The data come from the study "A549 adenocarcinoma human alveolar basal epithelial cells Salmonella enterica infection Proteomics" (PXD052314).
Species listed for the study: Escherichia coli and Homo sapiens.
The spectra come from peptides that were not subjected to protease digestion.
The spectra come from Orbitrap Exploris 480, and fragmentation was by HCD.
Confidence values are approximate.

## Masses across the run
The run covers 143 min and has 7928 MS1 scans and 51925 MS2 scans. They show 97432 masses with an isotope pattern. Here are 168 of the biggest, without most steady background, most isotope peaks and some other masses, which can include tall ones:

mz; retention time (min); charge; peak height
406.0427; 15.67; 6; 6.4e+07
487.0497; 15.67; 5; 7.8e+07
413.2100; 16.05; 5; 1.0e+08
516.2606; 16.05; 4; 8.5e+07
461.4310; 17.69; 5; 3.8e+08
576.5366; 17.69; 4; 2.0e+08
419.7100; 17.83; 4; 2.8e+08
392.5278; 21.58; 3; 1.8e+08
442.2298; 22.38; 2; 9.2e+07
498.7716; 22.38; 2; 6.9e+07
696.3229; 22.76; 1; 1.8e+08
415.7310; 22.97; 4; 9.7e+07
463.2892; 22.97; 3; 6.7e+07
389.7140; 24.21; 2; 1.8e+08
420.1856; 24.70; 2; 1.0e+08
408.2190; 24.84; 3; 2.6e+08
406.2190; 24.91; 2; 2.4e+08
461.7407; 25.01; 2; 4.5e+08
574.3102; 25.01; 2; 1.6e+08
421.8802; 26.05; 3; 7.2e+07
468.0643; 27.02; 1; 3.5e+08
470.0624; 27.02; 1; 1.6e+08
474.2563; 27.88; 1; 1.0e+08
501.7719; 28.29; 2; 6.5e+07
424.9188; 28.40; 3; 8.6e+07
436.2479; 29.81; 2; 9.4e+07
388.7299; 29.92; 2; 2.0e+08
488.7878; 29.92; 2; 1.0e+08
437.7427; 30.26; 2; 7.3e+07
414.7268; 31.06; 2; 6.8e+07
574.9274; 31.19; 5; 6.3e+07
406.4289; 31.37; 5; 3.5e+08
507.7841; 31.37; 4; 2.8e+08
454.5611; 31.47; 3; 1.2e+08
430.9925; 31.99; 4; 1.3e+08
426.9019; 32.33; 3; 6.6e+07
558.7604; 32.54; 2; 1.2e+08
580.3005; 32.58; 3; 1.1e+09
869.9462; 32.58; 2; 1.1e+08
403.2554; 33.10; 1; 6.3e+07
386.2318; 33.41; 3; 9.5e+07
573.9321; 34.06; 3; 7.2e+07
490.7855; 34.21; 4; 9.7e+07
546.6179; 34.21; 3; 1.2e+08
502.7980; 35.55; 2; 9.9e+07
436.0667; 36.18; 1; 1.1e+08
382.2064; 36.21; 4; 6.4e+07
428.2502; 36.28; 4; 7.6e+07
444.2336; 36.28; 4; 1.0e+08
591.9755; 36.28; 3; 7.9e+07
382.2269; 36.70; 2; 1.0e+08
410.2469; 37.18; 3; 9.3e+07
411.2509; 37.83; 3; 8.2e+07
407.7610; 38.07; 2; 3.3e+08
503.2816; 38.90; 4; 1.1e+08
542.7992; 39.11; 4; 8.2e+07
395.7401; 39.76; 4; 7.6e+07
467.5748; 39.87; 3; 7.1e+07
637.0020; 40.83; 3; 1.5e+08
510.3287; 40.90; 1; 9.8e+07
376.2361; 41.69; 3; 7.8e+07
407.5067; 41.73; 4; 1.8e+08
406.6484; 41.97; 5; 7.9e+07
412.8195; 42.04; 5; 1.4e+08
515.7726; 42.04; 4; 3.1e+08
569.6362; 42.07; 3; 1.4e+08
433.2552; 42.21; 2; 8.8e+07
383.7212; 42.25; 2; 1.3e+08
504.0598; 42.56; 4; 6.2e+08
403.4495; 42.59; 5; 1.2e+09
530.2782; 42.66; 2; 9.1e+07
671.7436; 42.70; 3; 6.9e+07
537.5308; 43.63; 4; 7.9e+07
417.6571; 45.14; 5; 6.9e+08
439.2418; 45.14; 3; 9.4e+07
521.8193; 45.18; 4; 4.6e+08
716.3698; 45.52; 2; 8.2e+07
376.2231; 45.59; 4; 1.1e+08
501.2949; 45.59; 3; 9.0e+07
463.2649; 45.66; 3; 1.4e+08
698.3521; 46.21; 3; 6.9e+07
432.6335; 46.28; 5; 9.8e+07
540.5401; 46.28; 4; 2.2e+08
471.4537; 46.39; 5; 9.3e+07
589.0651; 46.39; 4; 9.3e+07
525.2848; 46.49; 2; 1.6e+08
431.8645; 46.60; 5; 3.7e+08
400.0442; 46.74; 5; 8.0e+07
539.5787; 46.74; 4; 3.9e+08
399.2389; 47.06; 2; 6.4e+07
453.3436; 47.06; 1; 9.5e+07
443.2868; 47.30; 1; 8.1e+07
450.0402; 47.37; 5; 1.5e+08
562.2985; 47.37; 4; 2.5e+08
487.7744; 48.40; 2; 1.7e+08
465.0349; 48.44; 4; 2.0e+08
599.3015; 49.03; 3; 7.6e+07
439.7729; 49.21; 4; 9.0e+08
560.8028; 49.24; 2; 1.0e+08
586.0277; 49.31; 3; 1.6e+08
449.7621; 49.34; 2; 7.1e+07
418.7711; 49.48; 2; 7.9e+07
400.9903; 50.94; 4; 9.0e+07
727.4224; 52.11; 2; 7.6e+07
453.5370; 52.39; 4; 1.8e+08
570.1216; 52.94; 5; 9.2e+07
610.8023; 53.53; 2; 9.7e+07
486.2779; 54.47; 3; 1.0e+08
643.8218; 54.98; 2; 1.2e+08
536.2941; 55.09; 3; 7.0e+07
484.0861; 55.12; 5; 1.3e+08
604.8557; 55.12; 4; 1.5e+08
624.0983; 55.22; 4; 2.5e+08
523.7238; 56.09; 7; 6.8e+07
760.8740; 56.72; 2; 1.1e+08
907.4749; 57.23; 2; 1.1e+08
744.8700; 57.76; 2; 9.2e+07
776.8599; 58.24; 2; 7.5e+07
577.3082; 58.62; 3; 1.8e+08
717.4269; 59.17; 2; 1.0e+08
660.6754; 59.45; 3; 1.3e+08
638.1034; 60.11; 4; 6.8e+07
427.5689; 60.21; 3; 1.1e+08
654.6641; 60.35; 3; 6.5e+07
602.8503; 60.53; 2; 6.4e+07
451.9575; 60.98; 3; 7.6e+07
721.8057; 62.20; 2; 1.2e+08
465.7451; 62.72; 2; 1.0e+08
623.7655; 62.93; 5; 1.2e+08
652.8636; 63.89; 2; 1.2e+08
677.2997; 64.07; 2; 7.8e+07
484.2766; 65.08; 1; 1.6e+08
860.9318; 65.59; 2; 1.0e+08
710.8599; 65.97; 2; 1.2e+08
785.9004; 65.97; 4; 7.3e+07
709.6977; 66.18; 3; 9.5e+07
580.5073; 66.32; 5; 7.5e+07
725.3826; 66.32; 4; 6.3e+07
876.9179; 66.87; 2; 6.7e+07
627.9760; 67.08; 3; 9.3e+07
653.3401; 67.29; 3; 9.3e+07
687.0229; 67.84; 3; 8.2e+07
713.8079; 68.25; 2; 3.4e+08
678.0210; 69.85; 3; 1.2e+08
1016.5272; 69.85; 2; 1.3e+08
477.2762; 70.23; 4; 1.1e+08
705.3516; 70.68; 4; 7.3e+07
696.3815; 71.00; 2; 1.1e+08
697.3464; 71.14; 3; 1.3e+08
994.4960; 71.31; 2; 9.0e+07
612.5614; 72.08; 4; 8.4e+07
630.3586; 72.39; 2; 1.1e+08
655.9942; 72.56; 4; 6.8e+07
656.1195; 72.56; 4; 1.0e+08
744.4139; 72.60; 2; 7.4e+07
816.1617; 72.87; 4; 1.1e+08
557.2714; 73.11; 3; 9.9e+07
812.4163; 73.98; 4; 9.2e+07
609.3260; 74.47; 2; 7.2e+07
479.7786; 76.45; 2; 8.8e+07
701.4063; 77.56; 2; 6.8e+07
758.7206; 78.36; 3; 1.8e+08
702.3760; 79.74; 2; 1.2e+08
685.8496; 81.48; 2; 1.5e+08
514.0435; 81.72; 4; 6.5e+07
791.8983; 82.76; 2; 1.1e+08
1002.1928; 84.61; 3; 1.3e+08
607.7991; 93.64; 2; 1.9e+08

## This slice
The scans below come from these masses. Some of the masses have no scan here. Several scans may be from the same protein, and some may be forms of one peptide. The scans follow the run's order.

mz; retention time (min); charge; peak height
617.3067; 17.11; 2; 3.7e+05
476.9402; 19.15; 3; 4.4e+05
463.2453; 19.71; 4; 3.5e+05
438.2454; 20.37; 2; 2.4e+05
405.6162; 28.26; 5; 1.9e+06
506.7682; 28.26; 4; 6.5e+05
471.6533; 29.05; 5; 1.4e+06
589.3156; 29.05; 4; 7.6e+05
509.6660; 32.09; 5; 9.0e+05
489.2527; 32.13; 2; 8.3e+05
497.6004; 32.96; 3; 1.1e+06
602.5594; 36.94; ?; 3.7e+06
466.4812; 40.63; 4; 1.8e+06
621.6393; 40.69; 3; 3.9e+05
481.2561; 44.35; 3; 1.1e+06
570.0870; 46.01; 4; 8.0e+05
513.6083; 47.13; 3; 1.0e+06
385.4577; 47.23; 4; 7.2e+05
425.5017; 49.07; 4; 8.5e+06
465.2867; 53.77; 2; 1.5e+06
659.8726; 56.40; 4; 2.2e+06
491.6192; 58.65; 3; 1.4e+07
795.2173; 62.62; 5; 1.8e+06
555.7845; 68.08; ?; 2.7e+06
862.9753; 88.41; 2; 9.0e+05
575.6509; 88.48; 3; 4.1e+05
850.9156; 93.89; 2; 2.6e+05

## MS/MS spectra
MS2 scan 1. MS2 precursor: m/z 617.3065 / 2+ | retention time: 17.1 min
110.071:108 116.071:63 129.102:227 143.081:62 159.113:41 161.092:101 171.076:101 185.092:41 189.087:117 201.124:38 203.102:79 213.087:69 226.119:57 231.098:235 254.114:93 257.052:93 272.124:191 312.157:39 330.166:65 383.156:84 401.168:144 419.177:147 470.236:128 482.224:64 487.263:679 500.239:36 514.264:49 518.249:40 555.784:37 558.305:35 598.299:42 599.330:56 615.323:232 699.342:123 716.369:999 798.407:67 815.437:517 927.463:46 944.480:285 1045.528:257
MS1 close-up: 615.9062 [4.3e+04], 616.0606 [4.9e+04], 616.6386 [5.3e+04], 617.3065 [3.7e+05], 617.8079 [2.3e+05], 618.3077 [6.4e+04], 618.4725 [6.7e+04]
Peptide: STTEVTQPRTN (very high)
Source protein: General transcription factor II-I (GTF2I, P78347)
Peak assignments:
y4 487.263
y5 615.323
y6 716.369
y7 815.437
y8 944.480
y9 1045.528
b2 189.087
b4 419.177
b5 518.249
y4-NH3 470.236
y5-NH3 598.299
y6-NH3 699.342
y7-NH3 798.407
y9-H2O++ 514.264
b2-H2O 171.076
b3-H2O 272.124
b4-H2O 401.168
b5-H2O 500.239
a2 161.092
internal TT-H2O 185.092
internal VT 201.124
internal TT 203.102
internal TE-H2O 213.087
internal QP 226.119
internal TE 231.098
internal TEV-H2O 312.157
internal TEV 330.166

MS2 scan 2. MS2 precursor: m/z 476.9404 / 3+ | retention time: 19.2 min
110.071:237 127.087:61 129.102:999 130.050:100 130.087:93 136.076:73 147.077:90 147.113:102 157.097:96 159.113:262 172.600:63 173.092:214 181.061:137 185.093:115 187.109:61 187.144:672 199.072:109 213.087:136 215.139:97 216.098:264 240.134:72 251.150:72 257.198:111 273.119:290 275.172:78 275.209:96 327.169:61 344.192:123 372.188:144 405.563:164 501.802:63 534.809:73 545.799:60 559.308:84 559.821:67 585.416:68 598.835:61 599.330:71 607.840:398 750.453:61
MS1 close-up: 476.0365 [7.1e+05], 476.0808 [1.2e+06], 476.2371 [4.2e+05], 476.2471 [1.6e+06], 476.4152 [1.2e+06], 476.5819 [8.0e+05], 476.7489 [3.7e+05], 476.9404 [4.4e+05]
Peptide: TLPDTEKQIKKQ (high)
Source protein: Albumin (ALB, P02769, Bos taurus), a common contaminant
Peak assignments:
y1 147.077
y2 275.172
y8++ 501.802
y10++ 607.840
y10+++ 405.563
b2 215.139
y1-NH3 130.050
y10-H2O++ 598.835
y10-NH3++ 599.330
a2 187.144

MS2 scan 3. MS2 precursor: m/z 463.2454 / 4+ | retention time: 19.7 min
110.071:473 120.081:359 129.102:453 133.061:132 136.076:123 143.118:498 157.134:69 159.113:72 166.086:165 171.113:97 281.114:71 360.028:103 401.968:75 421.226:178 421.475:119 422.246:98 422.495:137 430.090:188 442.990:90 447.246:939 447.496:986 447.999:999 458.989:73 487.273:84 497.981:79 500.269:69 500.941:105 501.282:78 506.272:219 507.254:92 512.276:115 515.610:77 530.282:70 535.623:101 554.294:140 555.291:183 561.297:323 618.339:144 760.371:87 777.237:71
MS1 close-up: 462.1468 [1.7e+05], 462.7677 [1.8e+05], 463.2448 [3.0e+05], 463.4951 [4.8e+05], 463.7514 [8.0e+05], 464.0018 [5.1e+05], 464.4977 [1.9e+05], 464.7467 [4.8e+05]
Peptide: unassigned

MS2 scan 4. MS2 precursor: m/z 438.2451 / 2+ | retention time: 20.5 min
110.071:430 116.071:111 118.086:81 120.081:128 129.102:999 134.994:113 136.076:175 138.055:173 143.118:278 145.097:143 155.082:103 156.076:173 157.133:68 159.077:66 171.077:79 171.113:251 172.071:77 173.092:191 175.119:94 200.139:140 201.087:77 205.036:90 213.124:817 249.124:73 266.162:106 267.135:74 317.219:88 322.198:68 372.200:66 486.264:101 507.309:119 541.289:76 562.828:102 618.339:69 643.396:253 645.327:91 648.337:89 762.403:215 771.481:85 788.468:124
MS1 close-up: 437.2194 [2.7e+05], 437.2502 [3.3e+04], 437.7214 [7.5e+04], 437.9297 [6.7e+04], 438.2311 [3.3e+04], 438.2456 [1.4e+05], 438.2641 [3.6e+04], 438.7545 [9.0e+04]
Peptide: LGSTEAKAV (high)
Source protein: General transcription factor II-I (GTF2I, P78347)
Peak assignments:
y1 118.086
y3 317.219
y8 762.403
b2 171.113
a2 143.118

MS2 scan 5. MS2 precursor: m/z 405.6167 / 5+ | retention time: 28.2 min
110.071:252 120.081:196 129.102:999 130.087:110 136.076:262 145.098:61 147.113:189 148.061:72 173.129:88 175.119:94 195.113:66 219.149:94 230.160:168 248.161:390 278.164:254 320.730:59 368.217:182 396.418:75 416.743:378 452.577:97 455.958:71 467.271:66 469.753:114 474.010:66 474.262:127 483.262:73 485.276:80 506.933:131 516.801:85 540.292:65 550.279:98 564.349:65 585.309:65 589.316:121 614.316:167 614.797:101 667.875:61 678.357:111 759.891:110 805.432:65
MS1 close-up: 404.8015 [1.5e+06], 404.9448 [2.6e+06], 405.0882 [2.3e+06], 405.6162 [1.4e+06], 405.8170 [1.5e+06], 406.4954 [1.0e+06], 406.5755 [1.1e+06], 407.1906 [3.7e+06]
Peptide: MKFVYKEEHPFEKRR (very high)
Source protein: Gamma-aminobutyric acid receptor-associated protein (GABARAP, O95166)
Peak assignments:
y1 175.119
y3++ 230.160
y5++ 368.217
y6++ 416.743
y6+++ 278.164
y7++ 485.276
y9++ 614.316
y10++ 678.357
y10+++ 452.577
y11++ 759.891
y11+++ 506.933
imm(H) 110.071
imm(F) 120.081
imm(Y) 136.076

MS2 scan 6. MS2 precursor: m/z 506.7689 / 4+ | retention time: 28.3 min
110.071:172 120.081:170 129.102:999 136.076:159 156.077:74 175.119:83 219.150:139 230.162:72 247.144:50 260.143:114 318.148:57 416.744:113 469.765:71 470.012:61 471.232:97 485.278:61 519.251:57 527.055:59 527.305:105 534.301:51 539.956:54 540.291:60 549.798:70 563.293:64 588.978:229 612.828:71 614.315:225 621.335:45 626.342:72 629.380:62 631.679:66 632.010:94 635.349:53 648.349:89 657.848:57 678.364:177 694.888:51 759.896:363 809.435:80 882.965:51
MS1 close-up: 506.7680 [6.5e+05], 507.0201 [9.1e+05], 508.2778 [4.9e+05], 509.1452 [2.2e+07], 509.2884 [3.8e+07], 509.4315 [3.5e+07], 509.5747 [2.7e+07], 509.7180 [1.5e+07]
Same neutral mass as scan 5, at another charge and at about the same time. The peaks in common include that scan's y1, y3++, y6++, y7++, y9++, y10++ and y11++.
Peptide: MKFVYKEEHPFEKRR (very high)
Source protein: Gamma-aminobutyric acid receptor-associated protein (GABARAP, O95166)
Peak assignments:
y1 175.119
y3++ 230.162
y6++ 416.744
y7++ 485.278
y8++ 549.798
y9++ 614.315
y10++ 678.364
y11++ 759.896
y12++ 809.435
y12+++ 539.956
y13++ 882.965
y13+++ 588.978
y14+++ 631.679
b2 260.143
internal FV-CO 219.150
internal FV 247.144
imm(H) 110.071
imm(F) 120.081
imm(Y) 136.076
y12+++ iso1 540.291
y14+++ iso1 632.010

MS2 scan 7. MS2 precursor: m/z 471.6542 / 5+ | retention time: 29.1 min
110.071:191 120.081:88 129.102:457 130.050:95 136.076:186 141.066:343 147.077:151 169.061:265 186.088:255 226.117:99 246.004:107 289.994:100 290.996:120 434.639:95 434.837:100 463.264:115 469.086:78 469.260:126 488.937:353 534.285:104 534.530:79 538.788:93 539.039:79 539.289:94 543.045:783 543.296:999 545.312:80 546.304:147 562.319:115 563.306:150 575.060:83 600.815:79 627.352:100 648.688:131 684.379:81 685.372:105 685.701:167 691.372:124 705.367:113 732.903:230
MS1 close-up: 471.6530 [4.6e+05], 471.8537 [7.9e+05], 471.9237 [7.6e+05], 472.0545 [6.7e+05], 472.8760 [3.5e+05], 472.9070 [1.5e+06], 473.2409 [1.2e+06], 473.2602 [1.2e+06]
Peptide: ANPQDKVHPNKAEFIRAKYQ (high)
Source protein: ARF GTPase-activating protein GIT2 (GIT2, Q14161)
Peak assignments:
y1 147.077
y7++ 463.264
y9++ 563.306
y10++ 627.352
y11++ 684.379
y12++ 732.903
y12+++ 488.937
y16+++ 648.688
y17+++ 691.372
y18^5 434.639
b2 186.088
y1-NH3 130.050
b2-NH3 169.061
internal EFIR 546.304
internal PQDKVH 705.367
imm(H) 110.071
imm(F) 120.081
imm(Y) 136.076
y18^5 iso1 434.837

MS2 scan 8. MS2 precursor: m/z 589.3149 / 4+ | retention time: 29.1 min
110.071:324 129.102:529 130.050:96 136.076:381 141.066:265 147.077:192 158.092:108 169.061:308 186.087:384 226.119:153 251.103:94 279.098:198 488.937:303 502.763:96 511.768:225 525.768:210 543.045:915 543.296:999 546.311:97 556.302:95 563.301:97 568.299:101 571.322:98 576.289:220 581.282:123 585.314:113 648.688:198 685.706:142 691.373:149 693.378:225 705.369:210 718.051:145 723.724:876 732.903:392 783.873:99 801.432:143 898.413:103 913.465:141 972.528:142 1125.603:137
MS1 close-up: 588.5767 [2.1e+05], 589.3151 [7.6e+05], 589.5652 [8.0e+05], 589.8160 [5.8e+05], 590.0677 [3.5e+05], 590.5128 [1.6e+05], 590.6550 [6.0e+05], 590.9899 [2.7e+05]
Same neutral mass as scan 7, in a different charge state and at about the same time. The peaks in common include scan 7's b2, y1, y9++, y12++, y12+++, y16+++ and y17+++.
Peptide: ANPQDKVHPNKAEFIRAKYQ (high)
Source protein: ARF GTPase-activating protein GIT2 (GIT2, Q14161)
Peak assignments:
y1 147.077
y9 1125.603
y9++ 563.301
y12++ 732.903
y12+++ 488.937
y13++ 801.432
y16++ 972.528
y16+++ 648.688
y17+++ 691.373
y18+++ 723.724
y18++++ 543.045
b2 186.087
y1-NH3 130.050
b2-NH3 169.061
a2 158.092
internal PQ 226.119
internal PQDKVH 705.369
imm(H) 110.071
imm(Y) 136.076
y18++++ iso1 543.296

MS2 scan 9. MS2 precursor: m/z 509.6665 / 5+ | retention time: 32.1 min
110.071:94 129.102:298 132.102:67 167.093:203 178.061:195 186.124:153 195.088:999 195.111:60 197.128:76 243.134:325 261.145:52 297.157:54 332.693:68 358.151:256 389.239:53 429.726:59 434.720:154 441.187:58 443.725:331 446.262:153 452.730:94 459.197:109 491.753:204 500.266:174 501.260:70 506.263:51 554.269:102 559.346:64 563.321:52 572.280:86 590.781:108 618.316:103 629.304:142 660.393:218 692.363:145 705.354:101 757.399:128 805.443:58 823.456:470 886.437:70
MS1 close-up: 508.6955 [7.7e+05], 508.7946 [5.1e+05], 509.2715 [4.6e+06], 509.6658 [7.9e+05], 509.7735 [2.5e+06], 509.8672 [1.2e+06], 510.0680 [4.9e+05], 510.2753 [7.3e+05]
Peptide: HEKTPVSEKVTKCCTESLVNRR (low)
Source protein: Albumin (ALB, P02769, Bos taurus), a common contaminant, if the peptide is right
Peak assignments:
y10++ 590.781
y12++ 705.354
y16+++ 618.316
b5++ 297.157
b6 692.363
precursor-NH3^5 506.263
imm(H) 110.071
Likely also present: GHYTIGKEI (2+), giving y1 132.102, b2 195.088, y2 261.145, b3 358.151, y3 389.239, y4 446.262, b4 459.197, y5 559.346, b5 572.280, b6 629.304, y6 660.393, b7 757.399, y7 823.456, b8 886.437

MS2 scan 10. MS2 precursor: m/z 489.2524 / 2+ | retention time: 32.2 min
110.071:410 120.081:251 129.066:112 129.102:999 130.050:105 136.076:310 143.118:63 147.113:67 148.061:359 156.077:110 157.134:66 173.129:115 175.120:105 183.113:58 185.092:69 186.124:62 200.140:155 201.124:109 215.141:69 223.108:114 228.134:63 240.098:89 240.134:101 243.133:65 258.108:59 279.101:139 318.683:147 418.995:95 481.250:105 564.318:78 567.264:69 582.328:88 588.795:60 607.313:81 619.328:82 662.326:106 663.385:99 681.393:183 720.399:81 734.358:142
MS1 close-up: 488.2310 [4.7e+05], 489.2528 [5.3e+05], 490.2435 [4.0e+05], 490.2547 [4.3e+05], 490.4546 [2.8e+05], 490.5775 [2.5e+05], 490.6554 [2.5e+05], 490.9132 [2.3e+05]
Peptide: EQLKTVME (high)
Source protein: Albumin (ALB, P02769, Bos taurus), a common contaminant
Peak assignments:
y1 148.061
y2 279.101
y5 607.313
y6 720.399
b2 258.108
y1-H2O 130.050
b2-H2O 240.098
b5-H2O 582.328
b6-H2O 681.393

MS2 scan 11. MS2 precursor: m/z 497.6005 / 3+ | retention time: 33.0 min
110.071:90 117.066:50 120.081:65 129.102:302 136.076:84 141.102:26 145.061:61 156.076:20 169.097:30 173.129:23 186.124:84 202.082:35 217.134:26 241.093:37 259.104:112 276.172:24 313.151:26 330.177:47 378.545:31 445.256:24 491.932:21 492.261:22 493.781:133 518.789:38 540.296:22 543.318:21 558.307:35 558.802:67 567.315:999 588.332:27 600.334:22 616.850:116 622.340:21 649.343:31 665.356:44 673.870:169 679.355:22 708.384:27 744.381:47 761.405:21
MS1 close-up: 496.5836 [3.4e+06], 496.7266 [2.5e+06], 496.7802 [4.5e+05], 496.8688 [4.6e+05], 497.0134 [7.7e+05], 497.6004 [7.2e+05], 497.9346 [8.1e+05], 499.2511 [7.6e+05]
Peptide: GSNVPFKPRGREF (very high)
Source protein: General transcription factor II-I (GTF2I, P78347)
Peak assignments:
y6 761.405
y7++ 445.256
y8++ 518.789
y9++ 567.315
y10++ 616.850
y11++ 673.870
b2 145.061
b3 259.104
y6-NH3 744.381
y9-H2O++ 558.307
y9-NH3++ 558.802
y11-NH3++ 665.356
y12-H2O++ 708.384
b3-H2O 241.093
a2 117.066
internal SN 202.082
internal FK 276.172
imm(F) 120.081

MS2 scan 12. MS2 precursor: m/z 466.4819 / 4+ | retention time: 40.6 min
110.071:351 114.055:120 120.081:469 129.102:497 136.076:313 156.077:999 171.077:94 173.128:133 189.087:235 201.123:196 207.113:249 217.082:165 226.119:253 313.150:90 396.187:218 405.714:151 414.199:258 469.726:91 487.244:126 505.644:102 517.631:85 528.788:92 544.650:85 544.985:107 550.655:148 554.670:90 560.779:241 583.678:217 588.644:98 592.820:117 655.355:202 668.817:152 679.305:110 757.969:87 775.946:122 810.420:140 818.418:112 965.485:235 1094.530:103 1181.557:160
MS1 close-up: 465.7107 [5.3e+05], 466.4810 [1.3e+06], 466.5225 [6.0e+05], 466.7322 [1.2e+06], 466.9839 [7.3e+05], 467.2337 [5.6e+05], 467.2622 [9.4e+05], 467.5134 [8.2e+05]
Peptide: PQSTLSEFYPRDSAKH (very high)
Source protein: V-type proton ATPase subunit B, brain isoform (ATP6V1B2, P21281)
Peak assignments:
y1 156.077
y7 810.420
y7++ 405.714
y8++ 487.244
y9++ 560.779
y11++ 668.817
b2 226.119
b3 313.150
b4 414.199
b4-H2O 396.187
internal ST-H2O 171.077
internal LS-CO 173.128
internal ST 189.087
internal LS 201.123
internal SE 217.082
internal PRDSAK 655.355
imm(H) 110.071
imm(F) 120.081
imm(Y) 136.076

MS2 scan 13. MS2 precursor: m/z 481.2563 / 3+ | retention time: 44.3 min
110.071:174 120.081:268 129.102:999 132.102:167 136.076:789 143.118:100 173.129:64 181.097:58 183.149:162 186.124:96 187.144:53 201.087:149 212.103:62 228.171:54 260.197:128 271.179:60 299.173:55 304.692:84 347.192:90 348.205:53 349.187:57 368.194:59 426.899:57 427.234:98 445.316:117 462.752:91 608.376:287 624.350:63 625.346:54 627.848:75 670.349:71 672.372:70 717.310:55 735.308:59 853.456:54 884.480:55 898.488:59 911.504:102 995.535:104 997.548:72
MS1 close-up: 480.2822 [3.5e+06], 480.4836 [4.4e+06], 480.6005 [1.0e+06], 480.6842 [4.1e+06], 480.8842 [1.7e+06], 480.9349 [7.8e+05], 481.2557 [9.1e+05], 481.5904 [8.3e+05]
Peptide: YPNGVCTVYGKKI (very high)
Source protein: F-actin-capping protein subunit alpha-2 (CAPZA2, P47755)
Peak assignments:
y1 132.102
y2 260.197
y4 445.316
y5 608.376
y5++ 304.692
y8 911.504
y12+++ 426.899
b7 735.308
b7-H2O 717.310
internal YGK 349.187
internal PNGV 368.194
imm(Y) 136.076

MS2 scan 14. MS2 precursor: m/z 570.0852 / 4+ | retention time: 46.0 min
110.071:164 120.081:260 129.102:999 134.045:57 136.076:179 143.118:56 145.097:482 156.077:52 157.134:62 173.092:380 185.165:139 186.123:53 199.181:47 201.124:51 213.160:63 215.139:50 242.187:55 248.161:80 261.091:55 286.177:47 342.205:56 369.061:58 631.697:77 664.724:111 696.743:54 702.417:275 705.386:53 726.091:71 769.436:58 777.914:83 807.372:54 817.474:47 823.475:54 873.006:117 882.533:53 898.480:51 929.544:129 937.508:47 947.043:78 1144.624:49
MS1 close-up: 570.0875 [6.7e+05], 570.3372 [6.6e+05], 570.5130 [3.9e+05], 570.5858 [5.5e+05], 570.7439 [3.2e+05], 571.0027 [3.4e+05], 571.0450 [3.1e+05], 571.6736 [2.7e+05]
Peptide: TALVELLKHKPKATEEQLKT (high)
Source protein: Albumin (ALB, P02769, Bos taurus), a common contaminant
Peak assignments:
y2 248.161
y10 1144.624
y12++ 705.386
y13++ 769.436
y15++ 882.533
y16++ 947.043
y16+++ 631.697
y17+++ 664.724
y18+++ 702.417
y19+++ 726.091
b2 173.092
b3 286.177
y14-NH3++ 817.474
a2 145.097
internal LV-CO 185.165
internal LV 213.160
internal LK 242.187
internal LVE 342.205
imm(H) 110.071

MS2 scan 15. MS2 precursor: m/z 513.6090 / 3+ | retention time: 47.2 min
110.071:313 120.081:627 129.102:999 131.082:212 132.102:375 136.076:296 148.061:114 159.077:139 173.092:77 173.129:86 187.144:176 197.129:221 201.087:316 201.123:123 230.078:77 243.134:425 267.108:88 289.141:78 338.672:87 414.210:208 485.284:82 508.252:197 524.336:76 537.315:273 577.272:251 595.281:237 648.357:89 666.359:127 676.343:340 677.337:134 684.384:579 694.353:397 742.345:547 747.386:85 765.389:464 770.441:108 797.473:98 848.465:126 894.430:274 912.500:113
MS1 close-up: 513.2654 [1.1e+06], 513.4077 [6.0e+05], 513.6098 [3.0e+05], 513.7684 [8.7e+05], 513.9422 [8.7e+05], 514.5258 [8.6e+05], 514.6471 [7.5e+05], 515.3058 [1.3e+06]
Peptide: REQVNDLFSRKF (high)
Source protein: General transcription factor II-I (GTF2I, P78347) (or a close relative)
Peak assignments:
y4 537.315
y5 684.384
y6 797.473
y7 912.500
b3 414.210
b6 742.345
imm(F) 120.081

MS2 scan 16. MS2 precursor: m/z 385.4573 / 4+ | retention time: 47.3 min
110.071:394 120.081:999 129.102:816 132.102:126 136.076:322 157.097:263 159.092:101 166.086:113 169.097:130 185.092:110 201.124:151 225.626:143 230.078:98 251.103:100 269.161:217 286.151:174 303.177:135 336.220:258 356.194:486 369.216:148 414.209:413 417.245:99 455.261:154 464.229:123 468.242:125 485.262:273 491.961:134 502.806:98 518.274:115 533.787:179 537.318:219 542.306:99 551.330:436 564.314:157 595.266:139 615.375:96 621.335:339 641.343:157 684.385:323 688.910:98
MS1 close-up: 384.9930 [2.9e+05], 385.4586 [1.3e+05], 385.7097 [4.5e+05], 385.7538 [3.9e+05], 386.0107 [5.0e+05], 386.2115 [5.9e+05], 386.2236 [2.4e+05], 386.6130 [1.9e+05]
Same neutral mass as scan 15, at another charge and at about the same time. Shared peaks include scan 15's b3, y4 and y5.
Peptide: REQVNDLFSRKF (high)
Source protein: General transcription factor II-I (GTF2I, P78347) (or a close relative)
Peak assignments:
y1 166.086
y4 537.318
y4++ 269.161
y5 684.385
b2 286.151
b3 414.209
imm(F) 120.081

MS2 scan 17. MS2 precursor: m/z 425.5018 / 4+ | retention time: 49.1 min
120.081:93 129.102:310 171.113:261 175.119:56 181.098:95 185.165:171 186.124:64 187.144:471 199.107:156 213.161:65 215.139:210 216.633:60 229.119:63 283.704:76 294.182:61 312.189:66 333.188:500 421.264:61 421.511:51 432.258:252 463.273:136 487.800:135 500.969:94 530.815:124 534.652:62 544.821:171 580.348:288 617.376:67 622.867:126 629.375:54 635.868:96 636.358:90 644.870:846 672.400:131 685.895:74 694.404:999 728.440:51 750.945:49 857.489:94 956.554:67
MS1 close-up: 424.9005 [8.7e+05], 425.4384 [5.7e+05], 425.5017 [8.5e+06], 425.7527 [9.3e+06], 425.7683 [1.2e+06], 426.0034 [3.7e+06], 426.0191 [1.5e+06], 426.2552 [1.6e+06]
Peptide: PTLVEVSRSLGKVGTR (very high)
Source protein: Albumin (ALB, P02769, Bos taurus), a common contaminant
Peak assignments:
y1 175.119
y3 333.188
y4 432.258
y4++ 216.633
y6 617.376
y10++ 530.815
y11++ 580.348
y12++ 644.870
y13++ 694.404
y13+++ 463.273
y14++ 750.945
y14+++ 500.969
y15+++ 534.652
b2 199.107
b3 312.189
y9-NH3 956.554
y12-H2O++ 635.868
y12-NH3++ 636.358
y13-NH3++ 685.895
b2-H2O 181.098
b3-H2O 294.182
a2 171.113
internal LV-CO 185.165
internal GK 186.124
internal TL-CO 187.144
internal LV 213.161
internal TL 215.139
internal VE 229.119

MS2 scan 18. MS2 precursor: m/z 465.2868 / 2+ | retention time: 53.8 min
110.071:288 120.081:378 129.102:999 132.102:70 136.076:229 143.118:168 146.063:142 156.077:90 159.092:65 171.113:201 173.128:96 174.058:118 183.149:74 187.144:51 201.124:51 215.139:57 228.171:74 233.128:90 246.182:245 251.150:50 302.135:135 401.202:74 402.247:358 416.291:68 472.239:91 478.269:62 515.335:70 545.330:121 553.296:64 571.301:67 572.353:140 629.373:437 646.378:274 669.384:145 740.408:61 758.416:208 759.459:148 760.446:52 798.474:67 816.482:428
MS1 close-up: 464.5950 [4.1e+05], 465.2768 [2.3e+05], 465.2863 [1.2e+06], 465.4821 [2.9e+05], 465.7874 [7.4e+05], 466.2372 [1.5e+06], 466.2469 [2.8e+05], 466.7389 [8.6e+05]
Peptide: LGLTEAVKV (very high)
Source protein: General transcription factor II-I (GTF2I, P78347)
Peak assignments:
y2 246.182
y4 416.291
y5 545.330
y6 646.378
y7 759.459
y8 816.482
b2 171.113
y2-H2O 228.171
y8-H2O 798.474
a2 143.118
internal TEA 302.135
internal GLTE 401.202

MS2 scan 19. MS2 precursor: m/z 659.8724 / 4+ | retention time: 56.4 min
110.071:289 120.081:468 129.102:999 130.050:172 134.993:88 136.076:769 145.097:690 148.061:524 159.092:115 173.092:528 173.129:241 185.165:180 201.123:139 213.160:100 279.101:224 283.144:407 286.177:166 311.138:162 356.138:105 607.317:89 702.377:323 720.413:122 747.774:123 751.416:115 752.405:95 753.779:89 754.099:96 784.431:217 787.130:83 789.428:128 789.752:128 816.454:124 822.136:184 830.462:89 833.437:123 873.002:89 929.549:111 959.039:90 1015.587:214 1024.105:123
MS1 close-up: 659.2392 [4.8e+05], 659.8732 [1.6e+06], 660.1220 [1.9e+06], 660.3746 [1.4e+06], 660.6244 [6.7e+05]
Relative to scan 14, the neutral mass is about 359.15 Da heavier. Shared peaks include that scan's b2 and b3. Shifted by that mass, divided by the ion's charge: that scan's y2 to 607.317 (y5 here), y16+++ to 751.416 (y19+++ here), y17+++ to 784.431 (y20+++ here), y18+++ to 822.136 (y21+++ here).
Peptide: TALVELLKHKPKATEEQLKTVME (high)
Source protein: Albumin (ALB, P02769, Bos taurus), a common contaminant
Peak assignments:
y1 148.061
y2 279.101
y5 607.317
y19+++ 751.416
y20+++ 784.431
y21+++ 822.136
b2 173.092
b3 286.177
b17++ 959.039
b18++ 1015.587
b20+++ 753.779
y1-H2O 130.050
y6-H2O 702.377
a2 145.097
internal TV-CO 173.129
internal LV-CO 185.165
internal TV 201.123
internal LV 213.160
imm(H) 110.071

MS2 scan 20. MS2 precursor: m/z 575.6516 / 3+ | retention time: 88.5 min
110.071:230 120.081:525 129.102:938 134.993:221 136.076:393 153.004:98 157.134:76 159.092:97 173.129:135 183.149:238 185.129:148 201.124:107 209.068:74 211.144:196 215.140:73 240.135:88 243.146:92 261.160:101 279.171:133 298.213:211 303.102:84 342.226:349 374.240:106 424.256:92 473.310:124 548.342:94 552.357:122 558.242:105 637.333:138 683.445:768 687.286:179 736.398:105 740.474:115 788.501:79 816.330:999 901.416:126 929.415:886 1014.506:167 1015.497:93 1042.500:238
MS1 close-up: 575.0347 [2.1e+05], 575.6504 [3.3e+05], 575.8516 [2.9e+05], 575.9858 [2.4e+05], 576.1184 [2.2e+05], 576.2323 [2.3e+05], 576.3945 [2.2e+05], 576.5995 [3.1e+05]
Peptide: (ac)-GNRGMEELIPLVNKL (very high)
Source protein: Dynamin-2 (DNM2, P50570)
Peak assignments:
y3 374.240
y4 473.310
y6 683.445
y6++ 342.226
b5 558.242
b6 687.286
b7 816.330
b8 929.415
b9 1042.500
a8 901.416
a9 1014.506
internal IP-CO 183.149
internal IP 211.144
internal NK 243.146
internal PLVN 424.256

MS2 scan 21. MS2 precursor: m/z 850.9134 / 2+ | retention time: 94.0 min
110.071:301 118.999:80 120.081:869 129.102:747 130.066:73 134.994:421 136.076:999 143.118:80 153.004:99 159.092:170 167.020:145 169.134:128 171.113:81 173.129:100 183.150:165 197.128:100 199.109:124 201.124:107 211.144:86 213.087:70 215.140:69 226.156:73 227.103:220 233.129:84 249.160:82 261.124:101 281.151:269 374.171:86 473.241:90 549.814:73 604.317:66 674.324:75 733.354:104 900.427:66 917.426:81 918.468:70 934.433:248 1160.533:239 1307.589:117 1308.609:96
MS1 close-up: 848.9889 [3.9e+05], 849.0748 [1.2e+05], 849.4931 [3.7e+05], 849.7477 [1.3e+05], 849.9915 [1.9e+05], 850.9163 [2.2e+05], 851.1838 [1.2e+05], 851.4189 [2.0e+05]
Peptide: PYPVFESNPEFLYV (very high)
Source protein: General transcription factor II-I (GTF2I, P78347)
Peak assignments:
y2 281.151
b2 261.124
b5 604.317
b6 733.354
b8 934.433
b10 1160.533
b11 1307.589
a2 233.129
internal PV-CO 169.134
internal PV 197.128
internal PE-CO 199.109
internal PE 227.103
internal PEF 374.171
internal PVFE 473.241
imm(F) 120.081
imm(Y) 136.076

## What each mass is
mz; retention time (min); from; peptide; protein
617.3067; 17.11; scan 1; STTEVTQPRTN; GTF2I
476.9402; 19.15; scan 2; TLPDTEKQIKKQ; ALB of Bos taurus, a contaminant
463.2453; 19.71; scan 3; not assigned; -
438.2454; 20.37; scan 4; LGSTEAKAV; GTF2I
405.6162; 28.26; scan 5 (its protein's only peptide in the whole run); MKFVYKEEHPFEKRR; GABARAP (rests on one peptide)
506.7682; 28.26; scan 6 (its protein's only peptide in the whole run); MKFVYKEEHPFEKRR; GABARAP (rests on one peptide)
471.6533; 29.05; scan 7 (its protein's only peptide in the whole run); ANPQDKVHPNKAEFIRAKYQ; GIT2 (rests on one peptide)
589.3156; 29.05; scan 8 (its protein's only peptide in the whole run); ANPQDKVHPNKAEFIRAKYQ; GIT2 (rests on one peptide)
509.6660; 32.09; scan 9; HEKTPVSEKVTKCCTESLVNRR (uncertain); ALB of Bos taurus, a contaminant, if the peptide is right
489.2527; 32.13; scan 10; EQLKTVME; ALB of Bos taurus, a contaminant
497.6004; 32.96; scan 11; GSNVPFKPRGREF; GTF2I
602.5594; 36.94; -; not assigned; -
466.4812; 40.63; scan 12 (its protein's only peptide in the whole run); PQSTLSEFYPRDSAKH; ATP6V1B2 (rests on one peptide)
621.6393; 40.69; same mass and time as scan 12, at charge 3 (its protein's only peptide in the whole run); PQSTLSEFYPRDSAKH; ATP6V1B2 (rests on one peptide)
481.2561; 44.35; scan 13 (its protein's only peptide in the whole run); YPNGVCTVYGKKI; CAPZA2 (rests on one peptide)
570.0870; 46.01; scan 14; TALVELLKHKPKATEEQLKT; ALB of Bos taurus, a contaminant
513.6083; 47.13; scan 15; REQVNDLFSRKF; GTF2I (or a close relative)
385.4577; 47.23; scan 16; REQVNDLFSRKF; GTF2I (or a close relative)
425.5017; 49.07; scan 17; PTLVEVSRSLGKVGTR; ALB of Bos taurus, a contaminant
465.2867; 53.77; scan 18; LGLTEAVKV; GTF2I
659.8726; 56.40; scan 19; TALVELLKHKPKATEEQLKTVME; ALB of Bos taurus, a contaminant
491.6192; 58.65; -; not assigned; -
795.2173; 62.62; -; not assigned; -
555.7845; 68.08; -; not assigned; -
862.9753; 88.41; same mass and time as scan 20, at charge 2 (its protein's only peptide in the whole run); (ac)-GNRGMEELIPLVNKL; DNM2 (rests on one peptide)
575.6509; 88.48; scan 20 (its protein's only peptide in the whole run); (ac)-GNRGMEELIPLVNKL; DNM2 (rests on one peptide)
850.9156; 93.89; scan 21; PYPVFESNPEFLYV; GTF2I

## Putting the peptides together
- Scans 1, 4, 11, 15, 16, 18 and 21: 6 peptides of General transcription factor II-I (GTF2I, P78347). These scans cover residues 482-490, 547-557, 587-609, 709-721 and 869-880 of its 998 residues. 1 of the peptides could also come from a close relative.
- Scans 2, 10, 14, 17 and 19: 5 peptides of Albumin (ALB, P02769, Bos taurus), a common contaminant. These scans cover residues 444-459 and 538-572 of its 607 residues. Scan 9 may belong here too.